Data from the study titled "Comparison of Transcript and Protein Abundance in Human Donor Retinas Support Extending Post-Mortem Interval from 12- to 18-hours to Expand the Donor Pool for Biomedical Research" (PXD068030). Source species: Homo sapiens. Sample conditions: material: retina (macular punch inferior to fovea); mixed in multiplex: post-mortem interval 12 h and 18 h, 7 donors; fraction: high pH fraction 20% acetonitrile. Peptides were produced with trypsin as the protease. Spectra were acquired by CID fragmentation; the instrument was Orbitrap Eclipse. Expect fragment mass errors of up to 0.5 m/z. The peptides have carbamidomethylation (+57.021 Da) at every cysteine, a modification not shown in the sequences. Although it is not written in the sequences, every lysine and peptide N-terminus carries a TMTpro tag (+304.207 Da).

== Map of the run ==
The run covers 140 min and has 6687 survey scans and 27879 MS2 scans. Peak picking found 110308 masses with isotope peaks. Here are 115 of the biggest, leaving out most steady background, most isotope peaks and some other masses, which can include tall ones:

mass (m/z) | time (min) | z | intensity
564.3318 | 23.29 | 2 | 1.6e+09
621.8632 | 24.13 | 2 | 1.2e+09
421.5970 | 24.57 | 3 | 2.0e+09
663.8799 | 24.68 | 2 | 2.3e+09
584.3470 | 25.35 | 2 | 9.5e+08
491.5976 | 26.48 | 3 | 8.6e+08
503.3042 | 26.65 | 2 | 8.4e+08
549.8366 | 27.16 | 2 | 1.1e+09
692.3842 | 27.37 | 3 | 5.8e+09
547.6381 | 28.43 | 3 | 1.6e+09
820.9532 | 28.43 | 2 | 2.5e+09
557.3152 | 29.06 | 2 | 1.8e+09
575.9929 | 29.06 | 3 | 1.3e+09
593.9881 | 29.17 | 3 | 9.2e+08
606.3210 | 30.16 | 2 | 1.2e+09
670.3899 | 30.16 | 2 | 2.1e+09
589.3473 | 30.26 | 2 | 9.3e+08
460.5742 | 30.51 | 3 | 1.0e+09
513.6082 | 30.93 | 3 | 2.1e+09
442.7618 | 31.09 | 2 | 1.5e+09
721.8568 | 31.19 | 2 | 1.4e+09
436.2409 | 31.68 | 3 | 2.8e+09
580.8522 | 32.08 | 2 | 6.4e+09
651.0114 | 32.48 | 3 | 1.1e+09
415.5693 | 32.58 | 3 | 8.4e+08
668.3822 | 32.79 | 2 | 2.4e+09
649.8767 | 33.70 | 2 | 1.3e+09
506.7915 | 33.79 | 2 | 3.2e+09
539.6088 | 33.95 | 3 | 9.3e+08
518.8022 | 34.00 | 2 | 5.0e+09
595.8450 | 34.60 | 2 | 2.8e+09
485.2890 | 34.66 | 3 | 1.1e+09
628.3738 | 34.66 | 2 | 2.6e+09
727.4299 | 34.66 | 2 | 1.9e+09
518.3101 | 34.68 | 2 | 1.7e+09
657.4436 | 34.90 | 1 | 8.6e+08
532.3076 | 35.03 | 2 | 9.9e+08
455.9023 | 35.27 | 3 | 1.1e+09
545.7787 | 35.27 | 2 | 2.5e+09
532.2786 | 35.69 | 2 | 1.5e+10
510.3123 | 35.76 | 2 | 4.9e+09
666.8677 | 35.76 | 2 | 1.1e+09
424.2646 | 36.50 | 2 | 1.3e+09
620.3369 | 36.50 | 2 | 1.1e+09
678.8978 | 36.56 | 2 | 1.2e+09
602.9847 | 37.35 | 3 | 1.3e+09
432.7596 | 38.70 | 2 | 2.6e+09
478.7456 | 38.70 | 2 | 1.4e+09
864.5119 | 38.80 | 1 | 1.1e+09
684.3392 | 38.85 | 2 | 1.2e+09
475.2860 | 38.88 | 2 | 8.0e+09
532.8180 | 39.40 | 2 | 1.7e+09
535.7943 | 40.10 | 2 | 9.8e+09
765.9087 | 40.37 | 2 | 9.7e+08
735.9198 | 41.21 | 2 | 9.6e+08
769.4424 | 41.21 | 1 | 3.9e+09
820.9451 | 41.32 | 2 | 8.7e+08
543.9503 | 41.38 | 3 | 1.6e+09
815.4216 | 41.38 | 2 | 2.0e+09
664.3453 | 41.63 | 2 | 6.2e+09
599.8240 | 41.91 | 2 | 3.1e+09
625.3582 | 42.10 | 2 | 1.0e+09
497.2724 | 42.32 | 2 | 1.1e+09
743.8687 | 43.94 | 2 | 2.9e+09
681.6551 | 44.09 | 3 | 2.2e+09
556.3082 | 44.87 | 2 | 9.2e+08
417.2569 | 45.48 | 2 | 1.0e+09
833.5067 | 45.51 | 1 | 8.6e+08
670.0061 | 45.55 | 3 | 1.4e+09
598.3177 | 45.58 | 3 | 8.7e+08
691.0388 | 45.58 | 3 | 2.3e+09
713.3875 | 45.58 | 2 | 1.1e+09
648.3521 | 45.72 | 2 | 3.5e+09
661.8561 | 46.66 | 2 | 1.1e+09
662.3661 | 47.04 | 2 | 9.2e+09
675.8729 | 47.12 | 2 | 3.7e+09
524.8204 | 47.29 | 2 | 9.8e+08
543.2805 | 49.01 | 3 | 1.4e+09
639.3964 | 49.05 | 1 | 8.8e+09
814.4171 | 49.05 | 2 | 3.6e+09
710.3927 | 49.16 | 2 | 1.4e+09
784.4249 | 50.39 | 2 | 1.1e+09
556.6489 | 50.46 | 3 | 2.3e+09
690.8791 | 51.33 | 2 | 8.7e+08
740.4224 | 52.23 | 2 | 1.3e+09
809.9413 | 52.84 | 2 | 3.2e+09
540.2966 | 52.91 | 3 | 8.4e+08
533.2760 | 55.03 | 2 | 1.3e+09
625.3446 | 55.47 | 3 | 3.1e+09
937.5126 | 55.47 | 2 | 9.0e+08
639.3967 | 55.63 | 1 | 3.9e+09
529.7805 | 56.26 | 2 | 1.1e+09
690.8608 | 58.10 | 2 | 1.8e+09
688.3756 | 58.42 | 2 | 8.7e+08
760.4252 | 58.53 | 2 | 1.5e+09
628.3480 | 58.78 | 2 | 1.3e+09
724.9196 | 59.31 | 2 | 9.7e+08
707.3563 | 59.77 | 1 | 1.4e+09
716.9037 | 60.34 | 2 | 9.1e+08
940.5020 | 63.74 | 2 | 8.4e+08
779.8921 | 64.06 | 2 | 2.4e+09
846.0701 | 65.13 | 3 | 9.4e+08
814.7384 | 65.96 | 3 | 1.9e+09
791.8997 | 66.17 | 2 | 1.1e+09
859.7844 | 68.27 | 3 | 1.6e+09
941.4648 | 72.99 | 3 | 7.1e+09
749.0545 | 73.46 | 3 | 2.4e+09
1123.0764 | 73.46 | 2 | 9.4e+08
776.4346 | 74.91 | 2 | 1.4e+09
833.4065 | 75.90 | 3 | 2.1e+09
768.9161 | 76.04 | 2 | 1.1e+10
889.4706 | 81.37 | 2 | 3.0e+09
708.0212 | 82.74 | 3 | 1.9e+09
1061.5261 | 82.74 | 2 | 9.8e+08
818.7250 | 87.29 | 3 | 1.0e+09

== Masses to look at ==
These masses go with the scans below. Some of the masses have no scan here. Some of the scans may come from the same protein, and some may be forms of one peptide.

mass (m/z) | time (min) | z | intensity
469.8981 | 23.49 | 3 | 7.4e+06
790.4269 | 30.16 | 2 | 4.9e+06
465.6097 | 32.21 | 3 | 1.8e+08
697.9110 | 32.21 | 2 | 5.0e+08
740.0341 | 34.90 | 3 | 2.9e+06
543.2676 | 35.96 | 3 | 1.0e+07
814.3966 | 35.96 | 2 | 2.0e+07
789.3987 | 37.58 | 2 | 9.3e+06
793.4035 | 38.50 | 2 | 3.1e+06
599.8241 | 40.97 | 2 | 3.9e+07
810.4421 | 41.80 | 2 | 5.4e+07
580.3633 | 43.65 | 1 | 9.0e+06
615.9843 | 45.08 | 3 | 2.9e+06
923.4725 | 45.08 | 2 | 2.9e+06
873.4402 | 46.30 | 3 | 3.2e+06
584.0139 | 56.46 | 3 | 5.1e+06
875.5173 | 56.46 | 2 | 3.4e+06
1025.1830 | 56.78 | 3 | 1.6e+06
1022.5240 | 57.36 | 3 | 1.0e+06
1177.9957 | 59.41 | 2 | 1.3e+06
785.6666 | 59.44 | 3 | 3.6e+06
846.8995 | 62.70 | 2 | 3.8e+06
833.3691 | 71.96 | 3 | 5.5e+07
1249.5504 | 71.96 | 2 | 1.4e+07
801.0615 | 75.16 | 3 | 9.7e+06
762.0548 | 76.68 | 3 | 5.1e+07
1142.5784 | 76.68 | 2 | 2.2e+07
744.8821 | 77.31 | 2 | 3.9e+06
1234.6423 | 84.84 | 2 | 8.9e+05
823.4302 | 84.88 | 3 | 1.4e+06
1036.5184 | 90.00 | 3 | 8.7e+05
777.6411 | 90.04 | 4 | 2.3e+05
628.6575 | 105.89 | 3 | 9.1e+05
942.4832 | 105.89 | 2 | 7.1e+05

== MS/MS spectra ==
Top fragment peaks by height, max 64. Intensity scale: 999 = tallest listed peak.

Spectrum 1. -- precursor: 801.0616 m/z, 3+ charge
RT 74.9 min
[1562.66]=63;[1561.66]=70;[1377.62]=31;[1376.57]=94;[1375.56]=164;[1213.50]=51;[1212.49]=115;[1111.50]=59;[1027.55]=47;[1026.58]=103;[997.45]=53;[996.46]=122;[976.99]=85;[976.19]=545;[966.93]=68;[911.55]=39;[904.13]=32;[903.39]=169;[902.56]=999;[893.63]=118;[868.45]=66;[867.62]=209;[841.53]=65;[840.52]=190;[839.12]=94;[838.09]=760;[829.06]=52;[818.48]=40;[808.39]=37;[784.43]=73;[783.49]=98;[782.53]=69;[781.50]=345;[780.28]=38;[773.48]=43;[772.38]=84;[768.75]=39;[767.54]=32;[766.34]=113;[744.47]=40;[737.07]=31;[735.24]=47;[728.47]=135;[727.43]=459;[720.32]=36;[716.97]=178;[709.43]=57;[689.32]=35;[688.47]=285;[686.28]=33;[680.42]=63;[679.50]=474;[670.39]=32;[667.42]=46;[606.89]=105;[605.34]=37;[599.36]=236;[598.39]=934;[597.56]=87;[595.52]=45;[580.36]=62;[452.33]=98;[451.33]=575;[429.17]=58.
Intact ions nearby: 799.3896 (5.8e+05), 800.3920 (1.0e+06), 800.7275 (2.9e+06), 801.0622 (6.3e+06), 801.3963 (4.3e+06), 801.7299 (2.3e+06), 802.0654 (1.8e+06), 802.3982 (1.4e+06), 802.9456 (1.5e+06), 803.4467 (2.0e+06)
Peak identities:
451.33: y1 +K
598.39: y2 +F
727.43: y3 +E
840.52: y4 +L
1026.58: y6 +GE
595.52: y7++ +Y
605.34: b4
720.32: b5 +D
996.46: b7 +FE
1111.50: b8 +D
1212.49: b9 +T
606.89: b9++
1375.56: b10 +Y
688.47: b10++
716.97: b11++ +G
1561.66: b12 +E
781.50: b12++
838.09: b13++ +L
902.56: b14++ +E
976.19: b15++ +F
580.36: y2-H2O
709.43: y3-H2O
679.50: b10-H2O++
772.38: b12-H2O++
829.06: b13-H2O++
893.63: b14-H2O++
966.93: b15-H2O++
452.33: y1 13C
599.36: y2 13C
728.47: y3 13C
997.45: b7 13C
1027.55: y6 13C
1213.50: b9 13C
1376.57: b10 13C
1562.66: b12 13C
Sequence: GGGEDFEDTYGELEFK
Certainty: almost certain
Protein: Sodium/calcium exchanger 3 (SLC8A3, P57103)

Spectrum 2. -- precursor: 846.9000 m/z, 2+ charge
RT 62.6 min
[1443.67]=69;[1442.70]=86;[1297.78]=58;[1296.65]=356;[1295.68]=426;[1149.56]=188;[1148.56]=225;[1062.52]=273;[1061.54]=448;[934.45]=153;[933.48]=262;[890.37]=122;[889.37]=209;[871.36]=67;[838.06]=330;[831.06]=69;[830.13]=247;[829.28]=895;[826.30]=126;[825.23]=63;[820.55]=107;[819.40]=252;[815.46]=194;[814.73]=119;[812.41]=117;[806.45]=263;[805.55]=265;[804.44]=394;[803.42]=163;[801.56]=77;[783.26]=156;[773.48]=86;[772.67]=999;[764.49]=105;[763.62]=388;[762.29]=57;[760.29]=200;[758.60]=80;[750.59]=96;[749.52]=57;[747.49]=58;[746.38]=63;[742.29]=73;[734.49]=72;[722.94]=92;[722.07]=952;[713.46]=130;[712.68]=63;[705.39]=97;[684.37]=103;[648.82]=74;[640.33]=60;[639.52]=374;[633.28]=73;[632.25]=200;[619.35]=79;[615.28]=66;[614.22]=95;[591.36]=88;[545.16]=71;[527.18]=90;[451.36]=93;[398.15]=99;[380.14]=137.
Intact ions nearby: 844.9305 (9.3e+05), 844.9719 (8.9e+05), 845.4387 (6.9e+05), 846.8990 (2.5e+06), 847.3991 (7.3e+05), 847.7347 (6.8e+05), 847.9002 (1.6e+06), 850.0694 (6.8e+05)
Peak identities:
398.15: y3 +M[Oxidation]TM
545.16: y4 +F
632.25: y5 +S
760.29: y6 +Q
889.37: y7 +E
591.36: b3 +NAT
705.39: b4 +N
804.44: b5 +V
933.48: b6 +E
1061.54: b7 +Q
1148.56: b8 +S
1295.68: b9 +F
1442.70: b10 +M[Oxidation]
380.14: y3-H2O
527.18: y4-H2O
614.22: y5-H2O
742.29: y6-H2O
871.36: y7-H2O
838.06: p-H2O++
633.28: y5 13C
805.55: b5 13C
890.37: y7 13C
934.45: b6 13C
1062.52: b7 13C
1149.56: b8 13C
1296.65: b9 13C
1443.67: b10 13C
Sequence: NATNVEQSFM[Oxidation]TM
Certainty: highly likely
Next best: NATNVEQSFMTM[Oxidation] - less likely
Same sequence; the site is what is uncertain.
Protein: Ras-related protein Rab-1A (RAB1A, P62820)

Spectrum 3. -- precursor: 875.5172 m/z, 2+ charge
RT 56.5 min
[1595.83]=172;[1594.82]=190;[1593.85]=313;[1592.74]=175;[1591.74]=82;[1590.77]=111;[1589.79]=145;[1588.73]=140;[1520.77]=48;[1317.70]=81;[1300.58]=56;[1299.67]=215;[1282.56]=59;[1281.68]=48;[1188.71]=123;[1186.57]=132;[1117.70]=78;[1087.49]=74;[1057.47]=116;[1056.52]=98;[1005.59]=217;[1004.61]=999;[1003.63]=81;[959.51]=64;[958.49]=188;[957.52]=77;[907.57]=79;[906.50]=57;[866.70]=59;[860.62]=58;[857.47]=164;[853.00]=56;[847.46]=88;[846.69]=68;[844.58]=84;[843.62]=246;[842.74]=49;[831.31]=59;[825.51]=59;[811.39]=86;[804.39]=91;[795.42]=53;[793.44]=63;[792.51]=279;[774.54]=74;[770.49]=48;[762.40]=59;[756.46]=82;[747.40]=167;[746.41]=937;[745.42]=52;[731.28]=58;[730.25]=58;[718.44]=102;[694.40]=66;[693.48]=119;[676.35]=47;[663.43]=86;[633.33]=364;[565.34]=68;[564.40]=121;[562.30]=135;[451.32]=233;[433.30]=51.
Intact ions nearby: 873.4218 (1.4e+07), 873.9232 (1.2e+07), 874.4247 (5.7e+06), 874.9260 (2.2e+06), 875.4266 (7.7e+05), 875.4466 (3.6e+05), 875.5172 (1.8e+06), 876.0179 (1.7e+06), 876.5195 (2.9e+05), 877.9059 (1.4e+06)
Peak identities:
451.32: y1 +K
564.40: y2 +I
663.43: y3 +V
792.51: y4 +E
907.57: y5 +D
1004.61: y6 +P
1117.70: y7 +I
1188.71: y8 +A
1317.70: y9 +E
562.30: b2 +QE
633.33: b3 +A
746.41: b4 +I
843.62: b5 +P
958.49: b6 +D
1087.49: b7 +E
1186.57: b8 +V
1299.67: b9 +I
774.54: y4-H2O
825.51: b5-H2O
1281.68: b9-H2O
718.44: a4
866.70: p-H2O++
747.40: b4 13C
793.44: y4 13C
844.58: b5 13C
959.51: b6 13C
1005.59: y6 13C
1300.58: b9 13C
Sequence: QEAIPDEVIK
Certainty: almost certain
Protein: Insulin-degrading enzyme (IDE, P14735)

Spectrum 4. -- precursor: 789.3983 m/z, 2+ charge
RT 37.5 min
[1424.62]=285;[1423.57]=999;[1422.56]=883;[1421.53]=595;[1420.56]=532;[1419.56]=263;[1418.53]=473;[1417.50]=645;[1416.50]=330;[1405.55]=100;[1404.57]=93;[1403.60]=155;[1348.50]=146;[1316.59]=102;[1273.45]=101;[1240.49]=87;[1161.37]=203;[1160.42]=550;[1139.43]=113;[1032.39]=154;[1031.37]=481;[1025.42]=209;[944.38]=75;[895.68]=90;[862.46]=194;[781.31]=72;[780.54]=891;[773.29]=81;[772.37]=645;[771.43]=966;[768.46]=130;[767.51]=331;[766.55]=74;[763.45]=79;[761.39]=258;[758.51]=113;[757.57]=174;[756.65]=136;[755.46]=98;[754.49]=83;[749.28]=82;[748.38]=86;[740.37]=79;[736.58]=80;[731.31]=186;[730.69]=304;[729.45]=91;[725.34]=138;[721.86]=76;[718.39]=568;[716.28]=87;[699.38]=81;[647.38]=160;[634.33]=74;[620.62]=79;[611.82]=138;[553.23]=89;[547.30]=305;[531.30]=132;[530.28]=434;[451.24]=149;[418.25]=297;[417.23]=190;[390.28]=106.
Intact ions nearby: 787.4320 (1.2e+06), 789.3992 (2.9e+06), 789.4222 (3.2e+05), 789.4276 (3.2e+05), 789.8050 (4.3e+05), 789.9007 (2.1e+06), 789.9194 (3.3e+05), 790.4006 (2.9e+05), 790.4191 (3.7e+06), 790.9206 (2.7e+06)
Peak identities:
553.23: y4
716.28: y5 +Y
944.38: y7 +NN
1031.37: y8 +S
1160.42: y9 +E
418.25: b1 +L
547.30: b2 +E
634.33: b3 +S
748.38: b4 +N
862.46: b5 +N
1025.42: b6 +Y
1139.43: b7 +N
1240.49: b8 +T
1403.60: b9 +Y
731.31: b4-NH3
390.28: a1
780.54: p-H2O++
1032.39: y8 13C
1161.37: y9 13C
1404.57: b9 13C
Sequence: LESNNYNTYR
Certainty: almost certain
Protein: Fibroblast growth factor 2 (FGF2, P09038)

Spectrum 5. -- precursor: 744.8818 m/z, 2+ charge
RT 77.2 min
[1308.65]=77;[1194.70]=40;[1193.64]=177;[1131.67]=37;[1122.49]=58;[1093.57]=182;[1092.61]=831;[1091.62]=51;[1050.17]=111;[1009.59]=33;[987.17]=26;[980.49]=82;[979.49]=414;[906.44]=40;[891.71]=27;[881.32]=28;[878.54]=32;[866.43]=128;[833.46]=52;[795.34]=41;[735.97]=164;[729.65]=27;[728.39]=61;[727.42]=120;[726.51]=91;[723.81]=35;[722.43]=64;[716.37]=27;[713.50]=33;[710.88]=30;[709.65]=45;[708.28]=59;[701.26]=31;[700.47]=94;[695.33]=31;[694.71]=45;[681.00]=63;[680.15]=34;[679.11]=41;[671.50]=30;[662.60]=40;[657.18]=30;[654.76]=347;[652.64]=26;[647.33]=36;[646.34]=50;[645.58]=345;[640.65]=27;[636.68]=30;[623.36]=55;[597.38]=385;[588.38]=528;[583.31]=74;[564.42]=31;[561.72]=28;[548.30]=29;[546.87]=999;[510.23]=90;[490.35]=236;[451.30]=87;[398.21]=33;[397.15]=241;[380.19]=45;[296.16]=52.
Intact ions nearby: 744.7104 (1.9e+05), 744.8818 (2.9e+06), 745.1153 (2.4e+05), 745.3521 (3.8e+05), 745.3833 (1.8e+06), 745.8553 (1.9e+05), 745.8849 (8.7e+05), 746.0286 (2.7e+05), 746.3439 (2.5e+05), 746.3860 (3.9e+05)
Peak identities:
296.16: y2 +NY
397.15: y3 +T
510.23: y4 +I
623.36: y5 +L
906.44: y8 +PDA
583.31: b2 +DY
795.34: b4 +PD
866.43: b5 +A
979.49: b6 +L
1092.61: b7 +I
1193.64: b8 +T
380.19: y3-NH3
735.97: p-H2O++
398.21: y3 13C
980.49: b6 13C
1093.57: b7 13C
1194.70: b8 13C
Sequence: DYPDALITNY
Certainty: almost certain
Protein: Mitochondrial inner membrane protein Mpv17 (MPV17, P39210)

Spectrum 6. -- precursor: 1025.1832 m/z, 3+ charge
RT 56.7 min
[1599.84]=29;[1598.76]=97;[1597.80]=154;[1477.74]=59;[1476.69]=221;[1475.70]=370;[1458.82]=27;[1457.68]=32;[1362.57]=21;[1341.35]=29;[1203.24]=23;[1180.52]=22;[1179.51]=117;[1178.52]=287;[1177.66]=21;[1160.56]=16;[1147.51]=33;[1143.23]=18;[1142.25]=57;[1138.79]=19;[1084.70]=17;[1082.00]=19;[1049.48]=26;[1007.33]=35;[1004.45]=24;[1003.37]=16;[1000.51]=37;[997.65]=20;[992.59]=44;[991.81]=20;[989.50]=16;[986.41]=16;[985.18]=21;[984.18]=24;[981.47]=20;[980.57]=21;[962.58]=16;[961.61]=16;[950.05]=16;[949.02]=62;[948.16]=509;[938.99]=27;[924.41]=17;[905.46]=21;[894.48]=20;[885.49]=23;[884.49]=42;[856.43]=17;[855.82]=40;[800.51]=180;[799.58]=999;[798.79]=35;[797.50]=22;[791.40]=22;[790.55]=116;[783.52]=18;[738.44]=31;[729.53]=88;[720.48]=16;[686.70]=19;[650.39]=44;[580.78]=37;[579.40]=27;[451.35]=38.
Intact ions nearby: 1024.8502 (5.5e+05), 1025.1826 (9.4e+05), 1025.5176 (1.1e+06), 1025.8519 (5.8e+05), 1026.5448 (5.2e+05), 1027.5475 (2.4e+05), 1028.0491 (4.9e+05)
Peak identities: no ion series assigned
Sequence: not identified

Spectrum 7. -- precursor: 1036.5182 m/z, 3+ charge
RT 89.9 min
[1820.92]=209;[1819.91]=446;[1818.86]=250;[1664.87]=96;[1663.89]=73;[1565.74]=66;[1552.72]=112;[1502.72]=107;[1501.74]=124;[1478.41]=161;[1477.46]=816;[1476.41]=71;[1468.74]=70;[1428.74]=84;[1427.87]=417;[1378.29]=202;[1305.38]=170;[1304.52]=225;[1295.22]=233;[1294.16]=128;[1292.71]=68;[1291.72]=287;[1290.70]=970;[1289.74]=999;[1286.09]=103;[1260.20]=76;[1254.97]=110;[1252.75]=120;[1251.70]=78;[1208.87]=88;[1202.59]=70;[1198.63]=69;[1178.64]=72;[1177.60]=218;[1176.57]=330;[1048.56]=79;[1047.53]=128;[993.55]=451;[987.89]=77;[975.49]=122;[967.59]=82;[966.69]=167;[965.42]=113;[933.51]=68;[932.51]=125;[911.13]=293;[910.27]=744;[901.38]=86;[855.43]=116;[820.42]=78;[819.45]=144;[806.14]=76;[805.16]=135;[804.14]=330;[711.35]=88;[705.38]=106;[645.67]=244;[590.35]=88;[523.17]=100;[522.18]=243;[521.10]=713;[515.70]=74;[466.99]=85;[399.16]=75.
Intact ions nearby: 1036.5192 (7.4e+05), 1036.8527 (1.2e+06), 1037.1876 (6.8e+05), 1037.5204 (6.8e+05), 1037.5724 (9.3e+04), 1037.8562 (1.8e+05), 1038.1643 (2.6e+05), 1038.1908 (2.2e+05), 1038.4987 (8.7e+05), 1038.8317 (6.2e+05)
Peak identities:
965.42: y8
1289.74: y11 +PQV
711.35: y12++ +M
804.14: y14++ +GE
966.69: y17++ +IPD
1202.59: y21++
590.35: b3 +GID
705.38: b4 +D
819.45: b5 +N
932.51: b6 +L
466.99: b6++
1047.53: b7 +D
1176.57: b8 +E
1501.74: b11 +IPD
1254.97: b20++
1304.52: b21++ +V
1295.22: b21-H2O++
645.67: y11++ or b9++
910.27: y16++ or b14++
1818.86: y16 or b14
820.42: b5 13C
933.51: b6 13C
1048.56: b7 13C
1177.60: b8 13C
1290.70: y11 13C
1502.72: b11 13C
Sequence: GIDDNLDEIPDGEMPQVDHLVFVVH
Certainty: almost certain
Protein: SEC23-interacting protein (SEC23IP, Q9Y6Y8)

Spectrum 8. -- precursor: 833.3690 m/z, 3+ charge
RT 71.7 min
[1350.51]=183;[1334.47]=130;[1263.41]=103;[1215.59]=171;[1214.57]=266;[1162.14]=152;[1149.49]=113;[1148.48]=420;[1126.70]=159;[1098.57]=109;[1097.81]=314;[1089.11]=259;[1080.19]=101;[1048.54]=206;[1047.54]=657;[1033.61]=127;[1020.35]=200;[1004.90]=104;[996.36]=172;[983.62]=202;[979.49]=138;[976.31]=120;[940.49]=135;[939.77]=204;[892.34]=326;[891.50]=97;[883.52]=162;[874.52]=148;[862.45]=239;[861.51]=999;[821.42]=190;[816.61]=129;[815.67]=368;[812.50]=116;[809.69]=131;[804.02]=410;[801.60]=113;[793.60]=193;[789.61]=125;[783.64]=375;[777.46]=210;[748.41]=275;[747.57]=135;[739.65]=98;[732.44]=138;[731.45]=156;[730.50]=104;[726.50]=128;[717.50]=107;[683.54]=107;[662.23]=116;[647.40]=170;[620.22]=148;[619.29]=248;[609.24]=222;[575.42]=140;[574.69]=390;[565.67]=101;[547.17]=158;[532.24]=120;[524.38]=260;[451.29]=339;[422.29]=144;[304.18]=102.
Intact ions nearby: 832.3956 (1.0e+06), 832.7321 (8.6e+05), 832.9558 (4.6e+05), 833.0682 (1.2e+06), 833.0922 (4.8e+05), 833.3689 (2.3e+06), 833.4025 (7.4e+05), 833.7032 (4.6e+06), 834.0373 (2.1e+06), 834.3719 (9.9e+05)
Peak identities:
304.18: y3 +GNN
547.17: y6 +GGE
662.23: y7 +D
892.34: y9 +DD
1020.35: y10 +Q
1148.48: y11 +Q
1263.41: y12 +D
1350.51: y13 +S
647.40: b3 +DNL
748.41: b4 +T
1047.54: b6 +LW
804.02: b11++
1004.90: b15++
1033.61: b16++ +G
1097.81: b17++ +E
1126.70: b18++ +G
1089.11: b17-H2O++
619.29: a3
861.51: b5 or b12++
1048.54: b6 13C
1149.49: y11 13C
Sequence: DNLTLWTSDQQDDDGGEGNN
Certainty: almost certain
Protein: 14-3-3 protein gamma (YWHAG, P61981)

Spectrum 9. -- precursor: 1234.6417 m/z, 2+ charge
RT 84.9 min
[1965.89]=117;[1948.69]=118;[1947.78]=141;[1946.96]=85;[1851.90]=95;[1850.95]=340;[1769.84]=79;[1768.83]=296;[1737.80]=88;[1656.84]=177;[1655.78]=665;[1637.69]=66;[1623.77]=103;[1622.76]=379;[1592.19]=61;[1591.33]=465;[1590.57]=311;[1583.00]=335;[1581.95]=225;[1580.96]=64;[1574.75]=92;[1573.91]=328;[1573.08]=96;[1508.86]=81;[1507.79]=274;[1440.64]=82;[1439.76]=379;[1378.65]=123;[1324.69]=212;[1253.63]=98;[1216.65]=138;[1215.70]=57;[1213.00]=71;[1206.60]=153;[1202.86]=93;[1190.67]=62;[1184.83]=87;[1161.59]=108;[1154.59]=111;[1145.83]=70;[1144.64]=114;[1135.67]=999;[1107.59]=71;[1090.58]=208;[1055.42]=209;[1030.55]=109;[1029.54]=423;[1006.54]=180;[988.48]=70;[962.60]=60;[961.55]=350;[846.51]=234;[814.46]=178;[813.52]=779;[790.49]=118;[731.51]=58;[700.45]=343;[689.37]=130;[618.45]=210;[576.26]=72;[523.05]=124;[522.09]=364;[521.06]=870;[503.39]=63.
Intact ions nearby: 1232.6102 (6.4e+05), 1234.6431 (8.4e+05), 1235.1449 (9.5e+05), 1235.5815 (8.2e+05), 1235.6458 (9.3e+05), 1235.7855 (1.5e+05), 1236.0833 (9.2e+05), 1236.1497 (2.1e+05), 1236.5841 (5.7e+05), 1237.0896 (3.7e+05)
Peak identities:
700.45: y6
813.52: y7 +I
1029.54: y9 +TD
1144.64: y10 +D
1215.70: y11 +A
1378.65: y12 +Y
1507.79: y13 +E
1622.76: y14 +D
1737.80: y15 +D
1850.95: y16 +L
1965.89: y17 +D
503.39: b2 +VV
618.45: b3 +D
731.51: b4 +L
846.51: b5 +D
961.55: b6 +D
1090.58: b7 +E
1253.63: b8 +Y
1324.69: b9 +A
1439.76: b10 +D
1655.78: b12 +TD
1768.83: b13 +I
1637.69: b12-H2O
814.46: y7 13C
962.60: b6 13C
1030.55: y9 13C
1145.83: y10 13C
1440.64: b10 13C
1508.86: y13 13C
1623.77: y14 13C
1656.84: b12 13C
1769.84: b13 13C
1851.90: y16 13C
Sequence: VVDLDDEYADTDIPTTLIR
Certainty: almost certain
Protein: Protein Red (IK, Q13123)

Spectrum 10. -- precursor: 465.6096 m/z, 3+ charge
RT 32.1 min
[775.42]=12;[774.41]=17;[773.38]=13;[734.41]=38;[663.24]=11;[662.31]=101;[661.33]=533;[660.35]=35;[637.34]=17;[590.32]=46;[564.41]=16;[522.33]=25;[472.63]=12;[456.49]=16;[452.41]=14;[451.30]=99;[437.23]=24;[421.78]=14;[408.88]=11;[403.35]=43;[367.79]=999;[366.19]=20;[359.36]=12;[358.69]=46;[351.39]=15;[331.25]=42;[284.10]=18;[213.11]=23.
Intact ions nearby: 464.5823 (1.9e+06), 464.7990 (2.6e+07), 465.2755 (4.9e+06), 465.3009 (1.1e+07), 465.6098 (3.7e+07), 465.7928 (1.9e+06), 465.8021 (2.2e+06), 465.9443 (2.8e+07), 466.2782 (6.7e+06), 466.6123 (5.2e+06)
Peak identities:
451.30: y1 +K
522.33: y2 +A
734.41: y4 +PD
367.79: y4++
403.35: y5++ +A
590.32: b3 +GEV
661.33: b4 +A
331.25: b4++
437.23: b6++ +PD
358.69: y4-H2O++
452.41: y1 13C
662.31: b4 13C
Sequence: GEVAPDAK
Certainty: almost certain
Protein: Galectin-1 (LGALS1, P09382)

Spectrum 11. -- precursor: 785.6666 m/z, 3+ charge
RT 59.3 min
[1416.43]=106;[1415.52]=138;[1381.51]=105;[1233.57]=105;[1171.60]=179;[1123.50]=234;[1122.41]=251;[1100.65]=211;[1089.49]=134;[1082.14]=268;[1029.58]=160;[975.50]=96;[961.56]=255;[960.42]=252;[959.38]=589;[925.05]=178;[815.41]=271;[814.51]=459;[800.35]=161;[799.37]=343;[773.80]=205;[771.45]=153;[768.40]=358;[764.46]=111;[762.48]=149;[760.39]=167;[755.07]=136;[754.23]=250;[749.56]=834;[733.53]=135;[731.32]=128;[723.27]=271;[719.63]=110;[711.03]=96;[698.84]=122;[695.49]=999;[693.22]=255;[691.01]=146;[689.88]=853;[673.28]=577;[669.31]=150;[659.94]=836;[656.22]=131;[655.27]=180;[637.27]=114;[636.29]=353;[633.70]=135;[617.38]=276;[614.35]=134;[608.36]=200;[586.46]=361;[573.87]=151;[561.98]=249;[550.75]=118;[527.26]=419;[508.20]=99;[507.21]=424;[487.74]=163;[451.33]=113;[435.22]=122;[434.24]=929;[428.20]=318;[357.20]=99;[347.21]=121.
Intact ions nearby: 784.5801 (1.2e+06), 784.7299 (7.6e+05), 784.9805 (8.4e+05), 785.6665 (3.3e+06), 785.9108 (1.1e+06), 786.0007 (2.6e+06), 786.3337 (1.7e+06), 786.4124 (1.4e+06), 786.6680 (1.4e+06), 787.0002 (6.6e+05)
Peak identities:
347.21: y3 +TAR
507.21: y4 +C
636.29: y5 +E
799.37: y6 +Y
959.38: y7 +C
1122.41: y8 +Y
561.98: y8++
633.70: y10++ +GS
1381.51: y11 +D
771.45: y12++ +C
961.56: y15++ +PPW
434.24: b1 +E
814.51: b4 +PPW
1089.49: b6 +CD
1233.57: b8 +GS
617.38: b8++
698.84: b9++ +Y
925.05: b12++ +CYE
608.36: b8-H2O++
689.88: b9-H2O++
1082.14: b15-H2O++
435.22: b1 13C
508.20: y4 13C
637.27: y5 13C
800.35: y6 13C
815.41: b4 13C
960.42: y7 13C
Sequence: EPPWCDGSYCYECTAR
Certainty: almost certain
Protein: Rabankyrin-5 (ANKFY1, Q9P2R3)

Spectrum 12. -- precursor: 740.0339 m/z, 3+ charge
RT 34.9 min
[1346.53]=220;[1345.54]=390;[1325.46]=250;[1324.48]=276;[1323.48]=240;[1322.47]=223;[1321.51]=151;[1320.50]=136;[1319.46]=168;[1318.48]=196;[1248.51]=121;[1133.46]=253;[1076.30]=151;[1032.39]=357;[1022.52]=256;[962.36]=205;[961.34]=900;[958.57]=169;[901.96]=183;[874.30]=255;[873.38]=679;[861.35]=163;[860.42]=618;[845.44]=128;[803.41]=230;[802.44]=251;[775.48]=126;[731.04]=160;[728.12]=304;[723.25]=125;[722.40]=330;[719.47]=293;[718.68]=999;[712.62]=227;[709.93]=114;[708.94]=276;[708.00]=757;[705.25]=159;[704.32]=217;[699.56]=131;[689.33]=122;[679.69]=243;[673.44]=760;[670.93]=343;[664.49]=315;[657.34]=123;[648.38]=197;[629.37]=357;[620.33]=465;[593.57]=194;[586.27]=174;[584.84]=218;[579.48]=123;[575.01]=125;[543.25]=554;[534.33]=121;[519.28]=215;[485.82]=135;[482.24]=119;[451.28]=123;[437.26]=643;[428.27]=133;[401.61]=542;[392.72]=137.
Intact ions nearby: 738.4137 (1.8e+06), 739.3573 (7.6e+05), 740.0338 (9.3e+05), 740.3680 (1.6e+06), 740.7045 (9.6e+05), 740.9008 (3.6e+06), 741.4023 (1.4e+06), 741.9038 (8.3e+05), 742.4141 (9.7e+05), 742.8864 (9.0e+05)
Peak identities:
689.33: y5
860.42: y7 +GN
961.34: y8 +T
1032.39: y9 +A
1133.46: y10 +T
1248.51: y11 +D
1345.54: y12 +P
673.44: y12++
586.27: b3 +GSH
802.44: b5 +TD
401.61: b5++
873.38: b6 +A
437.26: b6++
485.82: b7++ +P
543.25: b8++ +D
593.57: b9++ +T
629.37: b10++ +A
679.69: b11++ +T
845.44: b14++ +GNC
901.96: b15++ +L
958.57: b16++ +L
1022.52: b17++ +Q
620.33: b10-H2O++
670.93: b11-H2O++
861.35: y7 13C
874.30: b6 13C
962.36: y8 13C
1346.53: y12 13C
Sequence: GSHTDAPDTATGNCLLQR
Certainty: almost certain
Protein: Rabankyrin-5 (ANKFY1, Q9P2R3)

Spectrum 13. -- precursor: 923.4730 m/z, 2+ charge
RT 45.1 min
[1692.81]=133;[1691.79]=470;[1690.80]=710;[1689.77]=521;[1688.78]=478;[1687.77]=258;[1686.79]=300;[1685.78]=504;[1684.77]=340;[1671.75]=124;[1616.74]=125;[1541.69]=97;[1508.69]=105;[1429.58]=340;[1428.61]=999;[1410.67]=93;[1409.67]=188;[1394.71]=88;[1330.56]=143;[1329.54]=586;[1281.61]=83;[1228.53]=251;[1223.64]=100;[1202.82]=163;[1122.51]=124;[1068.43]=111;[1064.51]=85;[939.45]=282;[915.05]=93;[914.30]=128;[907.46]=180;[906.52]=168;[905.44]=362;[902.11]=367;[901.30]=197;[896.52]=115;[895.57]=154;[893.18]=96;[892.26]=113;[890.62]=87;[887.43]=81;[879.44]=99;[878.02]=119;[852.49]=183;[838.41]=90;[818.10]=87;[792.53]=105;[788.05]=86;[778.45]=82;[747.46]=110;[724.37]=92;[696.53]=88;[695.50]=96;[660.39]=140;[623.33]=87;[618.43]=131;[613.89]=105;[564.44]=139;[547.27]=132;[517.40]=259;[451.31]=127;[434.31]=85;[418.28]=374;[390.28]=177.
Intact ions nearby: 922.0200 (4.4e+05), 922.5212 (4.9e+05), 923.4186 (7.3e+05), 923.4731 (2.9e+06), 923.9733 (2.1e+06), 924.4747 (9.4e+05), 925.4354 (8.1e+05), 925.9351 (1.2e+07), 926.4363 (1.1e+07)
Peak identities:
623.33: y5
724.37: y6 +T
838.41: y7 +N
939.45: y8 +T
1068.43: y9 +E
1228.53: y10 +C
1329.54: y11 +T
1428.61: y12 +V
418.28: b1 +I
517.40: b2 +V
618.43: b3 +T
778.45: b4 +C
907.46: b5 +E
1122.51: b7 +TN
1223.64: b8 +T
1409.67: b10 +GE
1508.69: b11 +V
1671.75: b12 +Y
390.28: a1
879.44: a5
914.30: p-H2O++
1330.56: y11 13C
1410.67: b10 13C
1429.58: y12 13C
Sequence: IVTCETNTGEVYR
Certainty: almost certain
Protein: Small nuclear ribonucleoprotein Sm D3 (SNRPD3, P62318)

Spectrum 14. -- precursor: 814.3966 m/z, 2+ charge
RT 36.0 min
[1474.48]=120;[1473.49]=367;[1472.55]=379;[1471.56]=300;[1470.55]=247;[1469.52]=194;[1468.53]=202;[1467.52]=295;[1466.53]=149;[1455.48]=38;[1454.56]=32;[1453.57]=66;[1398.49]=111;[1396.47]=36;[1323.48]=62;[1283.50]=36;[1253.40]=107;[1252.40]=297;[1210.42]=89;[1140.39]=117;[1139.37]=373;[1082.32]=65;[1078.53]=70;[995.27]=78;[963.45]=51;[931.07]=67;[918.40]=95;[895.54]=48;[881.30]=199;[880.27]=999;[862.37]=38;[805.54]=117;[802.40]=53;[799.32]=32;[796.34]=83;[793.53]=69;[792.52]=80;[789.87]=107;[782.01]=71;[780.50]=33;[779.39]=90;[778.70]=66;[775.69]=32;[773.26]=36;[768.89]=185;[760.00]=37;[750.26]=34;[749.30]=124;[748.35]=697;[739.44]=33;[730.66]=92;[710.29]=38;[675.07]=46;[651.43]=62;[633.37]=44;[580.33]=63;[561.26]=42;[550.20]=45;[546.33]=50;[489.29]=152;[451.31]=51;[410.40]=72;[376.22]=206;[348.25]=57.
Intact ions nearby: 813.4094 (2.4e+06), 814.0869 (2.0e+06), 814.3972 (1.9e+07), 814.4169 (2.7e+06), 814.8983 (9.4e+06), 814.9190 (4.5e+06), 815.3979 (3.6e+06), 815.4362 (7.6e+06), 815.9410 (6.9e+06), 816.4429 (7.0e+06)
Peak identities:
550.20: y4
710.29: y5 +C
880.27: y7 +GL
995.27: y8 +D
1082.32: y9 +S
1139.37: y10 +G
1252.40: y11 +I
376.22: b1 +A
489.29: b2 +I
546.33: b3 +G
633.37: b4 +S
748.35: b5 +D
918.40: b7 +GL
1078.53: b8 +C
1453.57: b11 +CQS
862.37: y7-H2O
348.25: a1
805.54: p-H2O++
749.30: b5 13C
881.30: y7 13C
1140.39: y10 13C
1253.40: y11 13C
1454.56: b11 13C
Sequence: AIGSDGLCCQSR
Certainty: almost certain
Protein: ATP-dependent RNA helicase DDX1 (DDX1, Q92499)

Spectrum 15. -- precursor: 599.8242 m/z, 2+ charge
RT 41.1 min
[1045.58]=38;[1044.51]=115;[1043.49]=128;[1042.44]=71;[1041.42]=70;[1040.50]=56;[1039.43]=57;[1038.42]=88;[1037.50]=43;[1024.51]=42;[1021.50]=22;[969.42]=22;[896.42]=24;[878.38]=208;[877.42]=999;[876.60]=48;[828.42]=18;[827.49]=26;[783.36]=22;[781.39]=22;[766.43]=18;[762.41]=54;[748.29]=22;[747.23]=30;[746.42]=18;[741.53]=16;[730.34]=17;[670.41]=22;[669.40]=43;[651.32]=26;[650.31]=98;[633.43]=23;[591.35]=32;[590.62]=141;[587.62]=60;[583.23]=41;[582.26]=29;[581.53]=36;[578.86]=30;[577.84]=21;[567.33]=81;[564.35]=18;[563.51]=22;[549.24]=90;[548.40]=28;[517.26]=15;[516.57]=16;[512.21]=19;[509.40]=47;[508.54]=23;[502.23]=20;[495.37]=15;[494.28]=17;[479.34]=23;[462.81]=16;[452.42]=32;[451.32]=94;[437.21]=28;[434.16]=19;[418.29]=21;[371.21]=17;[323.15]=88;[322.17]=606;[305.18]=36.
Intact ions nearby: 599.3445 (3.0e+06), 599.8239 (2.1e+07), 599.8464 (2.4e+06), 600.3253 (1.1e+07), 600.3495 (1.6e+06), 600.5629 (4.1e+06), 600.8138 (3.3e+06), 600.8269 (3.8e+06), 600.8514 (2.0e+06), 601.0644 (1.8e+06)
Peak identities:
322.17: y2 +FR
437.21: y3 +D
781.39: y6 +TNE
418.29: b1 +L
633.43: b3 +TN
762.41: b4 +E
877.42: b5 +D
1024.51: b6 +F
305.18: y2-NH3
549.24: y4-NH3
590.62: p-H2O++
878.38: b5 13C
Sequence: LTNEDFR
Certainty: highly likely
Protein: Protein Red (IK, Q13123)

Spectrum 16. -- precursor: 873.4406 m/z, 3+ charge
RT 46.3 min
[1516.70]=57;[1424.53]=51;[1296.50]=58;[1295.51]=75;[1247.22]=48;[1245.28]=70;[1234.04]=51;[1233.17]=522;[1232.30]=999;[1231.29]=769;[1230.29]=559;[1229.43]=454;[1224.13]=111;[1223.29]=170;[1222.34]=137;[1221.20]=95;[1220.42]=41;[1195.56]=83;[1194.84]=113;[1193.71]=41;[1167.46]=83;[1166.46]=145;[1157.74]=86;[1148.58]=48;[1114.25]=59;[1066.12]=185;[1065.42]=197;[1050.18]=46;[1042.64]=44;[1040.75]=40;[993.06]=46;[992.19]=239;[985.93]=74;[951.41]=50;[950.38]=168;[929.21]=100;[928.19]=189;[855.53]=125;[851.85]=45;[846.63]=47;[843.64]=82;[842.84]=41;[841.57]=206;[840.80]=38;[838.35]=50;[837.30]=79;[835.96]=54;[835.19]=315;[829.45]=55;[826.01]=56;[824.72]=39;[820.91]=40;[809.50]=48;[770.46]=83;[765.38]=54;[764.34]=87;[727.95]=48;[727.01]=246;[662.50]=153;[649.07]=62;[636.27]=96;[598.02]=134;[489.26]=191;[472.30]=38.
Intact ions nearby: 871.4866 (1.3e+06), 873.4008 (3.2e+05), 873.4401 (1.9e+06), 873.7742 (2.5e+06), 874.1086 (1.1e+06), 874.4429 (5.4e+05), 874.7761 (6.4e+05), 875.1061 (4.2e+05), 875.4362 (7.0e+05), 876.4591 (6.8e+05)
Peak identities:
489.26: y4
636.27: y5 +F
764.34: y6 +Q
950.38: y8 +GE
1166.46: y10 +SE
1295.51: y11 +E
1424.53: y12 +E
985.93: y14++ +LK
1194.84: b5
598.02: b5++
662.50: b6++ +E
727.01: b7++ +E
770.46: b8++ +S
835.19: b9++ +E
928.19: b11++ +GE
992.19: b12++ +Q
1065.42: b13++ +F
826.01: b9-H2O++
765.38: y6 13C
951.41: y8 13C
1167.46: y10 13C
1296.50: y11 13C
Sequence: SEQLKEESEGEQFPGCR
Certainty: almost certain
Protein: Spondin-1 (SPON1, Q9HCB6)

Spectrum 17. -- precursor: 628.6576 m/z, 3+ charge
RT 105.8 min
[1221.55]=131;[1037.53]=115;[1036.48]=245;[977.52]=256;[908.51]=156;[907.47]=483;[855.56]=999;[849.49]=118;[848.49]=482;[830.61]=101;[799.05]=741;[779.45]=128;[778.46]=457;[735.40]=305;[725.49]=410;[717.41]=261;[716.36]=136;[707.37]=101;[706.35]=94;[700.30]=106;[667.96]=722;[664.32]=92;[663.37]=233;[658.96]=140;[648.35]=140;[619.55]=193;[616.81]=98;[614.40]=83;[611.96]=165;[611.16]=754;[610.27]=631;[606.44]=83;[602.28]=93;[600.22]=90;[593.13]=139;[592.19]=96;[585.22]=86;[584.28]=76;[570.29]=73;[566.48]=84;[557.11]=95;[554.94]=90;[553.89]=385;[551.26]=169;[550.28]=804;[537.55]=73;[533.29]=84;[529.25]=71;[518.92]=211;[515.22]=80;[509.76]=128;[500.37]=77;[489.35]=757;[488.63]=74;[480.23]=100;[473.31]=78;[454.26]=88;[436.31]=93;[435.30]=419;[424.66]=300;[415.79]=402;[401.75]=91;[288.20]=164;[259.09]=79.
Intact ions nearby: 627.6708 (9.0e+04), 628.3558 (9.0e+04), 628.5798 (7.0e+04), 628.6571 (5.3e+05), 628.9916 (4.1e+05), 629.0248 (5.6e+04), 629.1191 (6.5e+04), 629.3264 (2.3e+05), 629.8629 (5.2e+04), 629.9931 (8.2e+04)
Peak identities:
288.20: y2 +LR
435.30: y3 +F
550.28: y4 +D
663.37: y5 +L
778.46: y6 +D
907.47: y7 +E
454.26: y7++
1036.48: y8 +E
518.92: y8++
533.29: b2 +N[Deamidated]L
648.35: b3 +D
735.40: b4 +S
848.49: b5 +L
977.52: b6 +E
489.35: b6++
553.89: b7++ +E
1221.55: b8 +D
611.16: b8++
667.96: b9++ +L
725.49: b10++ +D
799.05: b11++ +F
855.56: b12++ +L
509.76: y8-H2O++
566.48: y9-H2O++
515.22: b2-H2O
717.41: b4-H2O
480.23: b6-H2O++
602.28: b8-H2O++
658.96: b9-H2O++
716.36: b10-H2O++
707.37: a4
436.31: y3 13C
551.26: y4 13C
664.32: y5 13C
779.45: y6 13C
849.49: b5 13C
908.51: y7 13C
1037.53: y8 13C
Sequence: N[Deamidated]LDSLEEDLDFLR
Certainty: highly likely
Protein: Prefoldin subunit 3 (VBP1, P61758)

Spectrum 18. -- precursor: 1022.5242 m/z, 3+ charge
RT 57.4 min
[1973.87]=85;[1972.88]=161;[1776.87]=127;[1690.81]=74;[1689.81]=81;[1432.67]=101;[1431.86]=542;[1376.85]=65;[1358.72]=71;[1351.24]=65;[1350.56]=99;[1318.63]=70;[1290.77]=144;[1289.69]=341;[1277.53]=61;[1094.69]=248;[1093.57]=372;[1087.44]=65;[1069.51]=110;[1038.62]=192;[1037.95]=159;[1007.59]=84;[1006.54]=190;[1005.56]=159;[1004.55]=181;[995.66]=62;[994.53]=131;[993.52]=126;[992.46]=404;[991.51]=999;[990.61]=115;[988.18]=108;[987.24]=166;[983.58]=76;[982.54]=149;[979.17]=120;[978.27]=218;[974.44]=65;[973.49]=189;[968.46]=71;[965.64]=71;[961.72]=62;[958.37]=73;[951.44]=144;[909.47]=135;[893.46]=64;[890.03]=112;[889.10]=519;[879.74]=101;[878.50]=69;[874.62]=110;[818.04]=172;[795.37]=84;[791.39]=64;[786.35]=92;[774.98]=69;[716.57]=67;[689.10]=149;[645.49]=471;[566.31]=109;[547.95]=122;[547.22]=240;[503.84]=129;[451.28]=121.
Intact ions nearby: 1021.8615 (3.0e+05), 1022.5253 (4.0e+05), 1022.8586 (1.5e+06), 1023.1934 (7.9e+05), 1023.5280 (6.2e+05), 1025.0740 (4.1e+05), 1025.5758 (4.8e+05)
Peak identities:
451.28: y1 +K
566.31: y2 +D
795.37: y4 +TQ
909.47: y5 +N
1006.54: y6 +P
503.84: y6++
1093.57: y7 +S
547.22: y7++
1289.69: y9 +PV
645.49: y9++
1376.85: y10 +S
689.10: y10++
818.04: y13++ +SGN
874.62: y14++ +I
1037.95: y17++ +PTE
791.39: b5
878.50: b6 +S
991.51: b7 +I
1318.63: b10 +PTE
1431.86: b11 +I
716.57: b11++
1689.81: b14 +SGN
1776.87: b15 +S
889.10: b15++
1972.88: b17 +PV
987.24: b17++
1358.72: y10-H2O
973.49: b7-H2O
978.27: b17-H2O++
992.46: b7 13C
1007.59: y6 13C
1290.77: y9 13C
1432.67: b11 13C
1690.81: b14 13C
1973.87: b17 13C
Sequence: DDGQASIPTEISGNSPVSPNTQDK
Certainty: almost certain
Protein: Bridge-like lipid transfer protein family member 1 (BLTP1, Q2LD37)

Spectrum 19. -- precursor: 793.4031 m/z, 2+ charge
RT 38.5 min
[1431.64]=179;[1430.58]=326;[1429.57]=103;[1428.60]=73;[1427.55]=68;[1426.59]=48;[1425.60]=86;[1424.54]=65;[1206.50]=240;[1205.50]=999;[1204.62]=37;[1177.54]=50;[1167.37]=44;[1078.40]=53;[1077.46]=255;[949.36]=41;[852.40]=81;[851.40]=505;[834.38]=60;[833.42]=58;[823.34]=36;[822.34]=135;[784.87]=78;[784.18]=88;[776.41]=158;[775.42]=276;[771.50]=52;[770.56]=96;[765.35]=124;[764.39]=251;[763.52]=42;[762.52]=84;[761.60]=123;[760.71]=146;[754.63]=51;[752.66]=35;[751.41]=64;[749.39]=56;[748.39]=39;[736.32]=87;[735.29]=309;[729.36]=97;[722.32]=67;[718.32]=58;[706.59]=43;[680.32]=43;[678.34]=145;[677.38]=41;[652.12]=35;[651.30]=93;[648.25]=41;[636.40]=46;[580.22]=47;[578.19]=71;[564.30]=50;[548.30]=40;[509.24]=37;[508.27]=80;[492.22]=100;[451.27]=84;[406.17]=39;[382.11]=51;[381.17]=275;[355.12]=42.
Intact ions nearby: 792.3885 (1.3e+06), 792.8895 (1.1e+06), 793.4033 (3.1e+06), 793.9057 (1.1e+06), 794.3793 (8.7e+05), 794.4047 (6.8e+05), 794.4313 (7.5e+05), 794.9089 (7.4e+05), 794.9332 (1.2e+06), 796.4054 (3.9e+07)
Peak identities:
381.17: y3 +PQH
735.29: y6 +PEQ
822.34: y7 +S
406.17: b1 +T
651.30: b3 +MN
764.39: b4 +I
851.40: b5 +S
1077.46: b7 +PE
1205.50: b8 +Q
1430.58: b10 +PQ
492.22: y4-NH3
718.32: y6-NH3
833.42: b5-H2O
834.38: b5-NH3
1177.54: a8
784.18: p-H2O++
382.11: y3 13C
652.12: b3 13C
736.32: y6 13C
765.35: b4 13C
823.34: y7 13C
852.40: b5 13C
1078.40: b7 13C
1206.50: b8 13C
1431.64: b10 13C
Sequence: TMNISPEQPQH
Certainty: almost certain
Protein: SEC23-interacting protein (SEC23IP, Q9Y6Y8)

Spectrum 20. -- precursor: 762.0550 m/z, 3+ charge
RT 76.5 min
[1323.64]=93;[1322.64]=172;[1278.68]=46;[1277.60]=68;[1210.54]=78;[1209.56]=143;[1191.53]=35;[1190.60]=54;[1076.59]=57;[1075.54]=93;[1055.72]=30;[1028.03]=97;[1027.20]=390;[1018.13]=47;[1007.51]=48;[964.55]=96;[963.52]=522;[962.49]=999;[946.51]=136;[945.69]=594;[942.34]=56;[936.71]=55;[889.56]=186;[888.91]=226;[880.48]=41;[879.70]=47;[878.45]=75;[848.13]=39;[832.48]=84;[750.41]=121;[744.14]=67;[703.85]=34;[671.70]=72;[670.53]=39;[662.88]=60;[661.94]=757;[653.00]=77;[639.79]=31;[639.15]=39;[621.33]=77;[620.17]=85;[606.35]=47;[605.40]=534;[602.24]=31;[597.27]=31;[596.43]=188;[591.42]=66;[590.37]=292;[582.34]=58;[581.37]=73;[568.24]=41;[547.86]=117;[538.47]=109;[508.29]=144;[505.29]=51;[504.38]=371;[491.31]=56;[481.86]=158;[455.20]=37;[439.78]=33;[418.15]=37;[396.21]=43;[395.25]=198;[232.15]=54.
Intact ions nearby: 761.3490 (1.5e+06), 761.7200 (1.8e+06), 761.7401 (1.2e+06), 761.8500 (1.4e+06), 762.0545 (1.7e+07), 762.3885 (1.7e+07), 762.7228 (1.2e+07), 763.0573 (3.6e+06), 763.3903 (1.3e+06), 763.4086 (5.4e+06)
Peak identities:
232.15: y2 +GR
395.25: y3 +Y
508.29: y4 +L
962.49: y8
481.86: y8++
1075.54: y9 +L
538.47: y9++
1190.60: y10 +D
1277.60: y11 +S
703.85: y12++ +E
848.13: y14++ +CQ
491.31: b2 +SV
590.37: b3 +V
878.45: b5 +CQ
1007.51: b6 +E
504.38: b6++
547.86: b7++ +S
1209.56: b8 +D
605.40: b8++
1322.64: b9 +L
661.94: b9++
832.48: b12++ +PDE
945.69: b14++ +LL
1027.20: b15++ +Y
1055.72: b16++ +G
653.00: b9-H2O++
1018.13: b15-H2O++
750.41: y6 or b4
396.21: y3 13C
591.42: b3 13C
963.52: y8 13C
1210.54: b8 13C
1278.68: y11 13C
1323.64: b9 13C
Sequence: SVVCQESDLPDELLYGR
Certainty: almost certain
Protein: LanC-like protein 2 (LANCL2, Q9NS86)

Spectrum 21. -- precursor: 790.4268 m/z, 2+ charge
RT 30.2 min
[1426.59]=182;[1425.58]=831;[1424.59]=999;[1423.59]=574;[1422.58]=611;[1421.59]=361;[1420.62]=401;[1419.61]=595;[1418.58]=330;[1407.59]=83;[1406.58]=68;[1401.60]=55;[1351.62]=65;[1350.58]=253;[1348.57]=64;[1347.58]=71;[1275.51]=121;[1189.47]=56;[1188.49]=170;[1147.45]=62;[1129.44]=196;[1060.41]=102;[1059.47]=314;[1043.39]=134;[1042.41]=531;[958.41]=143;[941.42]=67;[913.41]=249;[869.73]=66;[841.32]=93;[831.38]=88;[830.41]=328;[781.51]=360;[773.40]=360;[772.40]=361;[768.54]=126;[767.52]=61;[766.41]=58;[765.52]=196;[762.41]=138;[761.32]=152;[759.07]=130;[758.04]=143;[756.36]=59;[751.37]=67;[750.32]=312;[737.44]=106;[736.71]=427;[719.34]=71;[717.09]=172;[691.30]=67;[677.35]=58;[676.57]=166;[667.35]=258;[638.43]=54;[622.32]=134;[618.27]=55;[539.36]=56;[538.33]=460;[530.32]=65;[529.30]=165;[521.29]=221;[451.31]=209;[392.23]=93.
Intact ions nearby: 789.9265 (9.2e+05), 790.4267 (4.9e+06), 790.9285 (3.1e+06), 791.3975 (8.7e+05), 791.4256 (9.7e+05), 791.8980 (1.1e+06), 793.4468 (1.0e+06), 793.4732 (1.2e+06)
Peak identities:
451.31: y1 +K
538.33: y2 +S
667.35: y3 +E
830.41: y4 +Y
958.41: y5 +Q
1059.47: y6 +T
1188.49: y7 +E
392.23: b1 +S
521.29: b2 +E
622.32: b3 +T
750.32: b4 +Q
913.41: b5 +Y
1042.41: b6 +E
1129.44: b7 +S
941.42: y5-NH3
781.51: p-H2O++
539.36: y2 13C
751.37: b4 13C
831.38: y4 13C
1043.39: b6 13C
1060.41: y6 13C
1189.47: y7 13C
Sequence: SETQYESK
Certainty: almost certain
Protein: 14-3-3 protein gamma (YWHAG, P61981)

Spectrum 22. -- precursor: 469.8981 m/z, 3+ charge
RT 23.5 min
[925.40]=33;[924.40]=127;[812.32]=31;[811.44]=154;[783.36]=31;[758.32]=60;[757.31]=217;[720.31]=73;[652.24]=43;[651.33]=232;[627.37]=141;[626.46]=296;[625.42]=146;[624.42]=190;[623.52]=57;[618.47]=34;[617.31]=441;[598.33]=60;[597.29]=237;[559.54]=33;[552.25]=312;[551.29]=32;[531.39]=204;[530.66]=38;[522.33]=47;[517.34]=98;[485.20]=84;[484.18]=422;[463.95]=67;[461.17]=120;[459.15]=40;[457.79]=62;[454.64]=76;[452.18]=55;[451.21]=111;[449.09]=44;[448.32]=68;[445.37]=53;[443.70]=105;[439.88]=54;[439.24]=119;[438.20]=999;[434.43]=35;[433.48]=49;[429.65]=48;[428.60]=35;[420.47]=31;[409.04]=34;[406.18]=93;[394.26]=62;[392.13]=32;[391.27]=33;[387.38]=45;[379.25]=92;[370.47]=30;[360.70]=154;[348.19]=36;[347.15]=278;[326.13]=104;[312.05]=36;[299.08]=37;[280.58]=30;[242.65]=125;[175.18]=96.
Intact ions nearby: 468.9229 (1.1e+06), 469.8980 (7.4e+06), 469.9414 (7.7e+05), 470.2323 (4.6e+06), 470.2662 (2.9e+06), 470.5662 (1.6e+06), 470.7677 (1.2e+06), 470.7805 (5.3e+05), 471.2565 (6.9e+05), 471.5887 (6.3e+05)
Peak identities:
175.18: y1 +R
347.15: y3 +GD
484.18: y4 +H
242.65: y4++
597.29: y5 +L
299.08: y5++
757.31: y6 +C
379.25: y6++
428.60: y7++ +V
552.25: b2 +SC
651.33: b3 +V
326.13: b3++
811.44: b4 +C
406.18: b4++
924.40: b5 +L
531.39: b6++ +H
617.31: b8++ +GD
485.20: y4 13C
598.33: y5 13C
652.24: b3 13C
758.32: y6 13C
812.32: b4 13C
925.40: b5 13C
Sequence: SCVCLHGDR
Certainty: almost certain
Protein: ATP-dependent RNA helicase DDX1 (DDX1, Q92499)

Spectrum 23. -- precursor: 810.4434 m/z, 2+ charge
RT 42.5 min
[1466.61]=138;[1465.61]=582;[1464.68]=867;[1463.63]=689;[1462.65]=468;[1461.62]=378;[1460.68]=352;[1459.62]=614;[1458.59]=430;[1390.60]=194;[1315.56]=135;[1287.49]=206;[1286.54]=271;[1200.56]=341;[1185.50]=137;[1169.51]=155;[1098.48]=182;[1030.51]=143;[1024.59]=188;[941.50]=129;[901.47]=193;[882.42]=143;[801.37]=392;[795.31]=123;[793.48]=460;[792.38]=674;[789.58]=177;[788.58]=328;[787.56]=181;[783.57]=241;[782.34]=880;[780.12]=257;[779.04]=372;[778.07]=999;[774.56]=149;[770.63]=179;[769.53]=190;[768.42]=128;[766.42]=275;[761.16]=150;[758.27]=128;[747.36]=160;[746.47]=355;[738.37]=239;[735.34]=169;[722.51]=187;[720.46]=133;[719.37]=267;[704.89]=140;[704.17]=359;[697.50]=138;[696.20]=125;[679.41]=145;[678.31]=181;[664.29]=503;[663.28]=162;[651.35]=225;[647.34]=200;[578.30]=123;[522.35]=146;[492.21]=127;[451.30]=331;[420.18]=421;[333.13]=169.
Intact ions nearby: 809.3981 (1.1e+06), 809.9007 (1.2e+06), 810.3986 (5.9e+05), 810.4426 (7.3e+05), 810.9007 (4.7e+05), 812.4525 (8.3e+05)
Peak identities:
451.30: y1 +K
522.35: y2 +A
651.35: y3 +E
738.37: y4 +S
901.47: y5 +Y
1030.51: y6 +E
1200.56: y8 +VA
420.18: b1 +D
719.37: b4 +VAE
882.42: b5 +Y
1098.48: b7 +SE
1169.51: b8 +A
941.50: a6
801.37: p-H2O++
720.46: b4 13C
Sequence: DVAEYSEAK
Certainty: highly likely
Protein: Solute carrier family 26 member 6 (SLC26A6, Q9BXS9)

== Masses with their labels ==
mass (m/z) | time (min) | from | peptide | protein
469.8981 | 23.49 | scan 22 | SCVCLHGDR | DDX1
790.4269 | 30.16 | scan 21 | SETQYESK | YWHAG
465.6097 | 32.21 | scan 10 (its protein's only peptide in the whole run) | GEVAPDAK | LGALS1 (rests on one peptide)
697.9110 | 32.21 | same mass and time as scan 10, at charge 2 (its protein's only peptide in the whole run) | GEVAPDAK | LGALS1 (rests on one peptide)
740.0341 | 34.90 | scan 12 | GSHTDAPDTATGNCLLQR | ANKFY1
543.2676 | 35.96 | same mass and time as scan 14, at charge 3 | AIGSDGLCCQSR | DDX1
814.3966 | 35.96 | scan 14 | AIGSDGLCCQSR | DDX1
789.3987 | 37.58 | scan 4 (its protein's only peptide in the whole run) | LESNNYNTYR | FGF2 (rests on one peptide)
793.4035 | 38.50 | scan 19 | TMNISPEQPQH | SEC23IP
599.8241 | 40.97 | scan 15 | LTNEDFR | IK
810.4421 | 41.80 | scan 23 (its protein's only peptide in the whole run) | DVAEYSEAK | SLC26A6 (rests on one peptide)
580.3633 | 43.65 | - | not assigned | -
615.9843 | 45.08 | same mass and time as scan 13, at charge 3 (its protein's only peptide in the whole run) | IVTCETNTGEVYR | SNRPD3 (rests on one peptide)
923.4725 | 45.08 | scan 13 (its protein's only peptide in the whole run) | IVTCETNTGEVYR | SNRPD3 (rests on one peptide)
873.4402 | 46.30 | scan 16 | SEQLKEESEGEQFPGCR | SPON1
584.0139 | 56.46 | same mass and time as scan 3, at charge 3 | QEAIPDEVIK | IDE
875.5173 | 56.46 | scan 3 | QEAIPDEVIK | IDE
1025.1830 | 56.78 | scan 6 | not assigned | -
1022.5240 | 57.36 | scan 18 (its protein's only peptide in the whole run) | DDGQASIPTEISGNSPVSPNTQDK | BLTP1 (rests on one peptide)
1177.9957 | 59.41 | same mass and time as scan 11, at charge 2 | EPPWCDGSYCYECTAR | ANKFY1
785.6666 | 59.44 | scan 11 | EPPWCDGSYCYECTAR | ANKFY1
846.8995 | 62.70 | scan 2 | NATNVEQSFM[Oxidation]TM (site uncertain) | RAB1A
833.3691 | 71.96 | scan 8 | DNLTLWTSDQQDDDGGEGNN | YWHAG
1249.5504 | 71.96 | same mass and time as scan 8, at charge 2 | DNLTLWTSDQQDDDGGEGNN | YWHAG
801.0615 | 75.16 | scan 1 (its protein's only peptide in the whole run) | GGGEDFEDTYGELEFK | SLC8A3 (rests on one peptide)
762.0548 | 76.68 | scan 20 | SVVCQESDLPDELLYGR | LANCL2
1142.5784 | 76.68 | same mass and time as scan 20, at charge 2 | SVVCQESDLPDELLYGR | LANCL2
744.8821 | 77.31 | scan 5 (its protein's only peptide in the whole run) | DYPDALITNY | MPV17 (rests on one peptide)
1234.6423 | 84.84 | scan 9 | VVDLDDEYADTDIPTTLIR | IK
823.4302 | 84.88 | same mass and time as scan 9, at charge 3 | VVDLDDEYADTDIPTTLIR | IK
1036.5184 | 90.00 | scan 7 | GIDDNLDEIPDGEMPQVDHLVFVVH | SEC23IP
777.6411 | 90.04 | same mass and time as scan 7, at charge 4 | GIDDNLDEIPDGEMPQVDHLVFVVH | SEC23IP
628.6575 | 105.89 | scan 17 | N[Deamidated]LDSLEEDLDFLR | VBP1
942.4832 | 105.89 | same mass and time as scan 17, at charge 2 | N[Deamidated]LDSLEEDLDFLR | VBP1

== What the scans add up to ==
- Scans 7 and 19: 2 peptides of SEC23-interacting protein (SEC23IP, Q9Y6Y8). These scans cover residues 427-451 and 990-1000 of its 1000 residues.
- Scans 8 and 21: 2 peptides of 14-3-3 protein gamma (YWHAG, P61981). These scans cover residues 113-120 and 228-247 of its 247 residues.
- Scans 9 and 15: 2 peptides of Protein Red (IK, Q13123). These scans cover residues 31-37 and 240-258 of its 557 residues.
- Scans 11 and 12: 2 peptides of Rabankyrin-5 (ANKFY1, Q9P2R3). These scans cover residues 447-464 and 1101-1116 of its 1169 residues.
- Scans 14 and 22: 2 peptides of ATP-dependent RNA helicase DDX1 (DDX1, Q92499). These scans cover residues 103-114 and 541-549 of its 740 residues.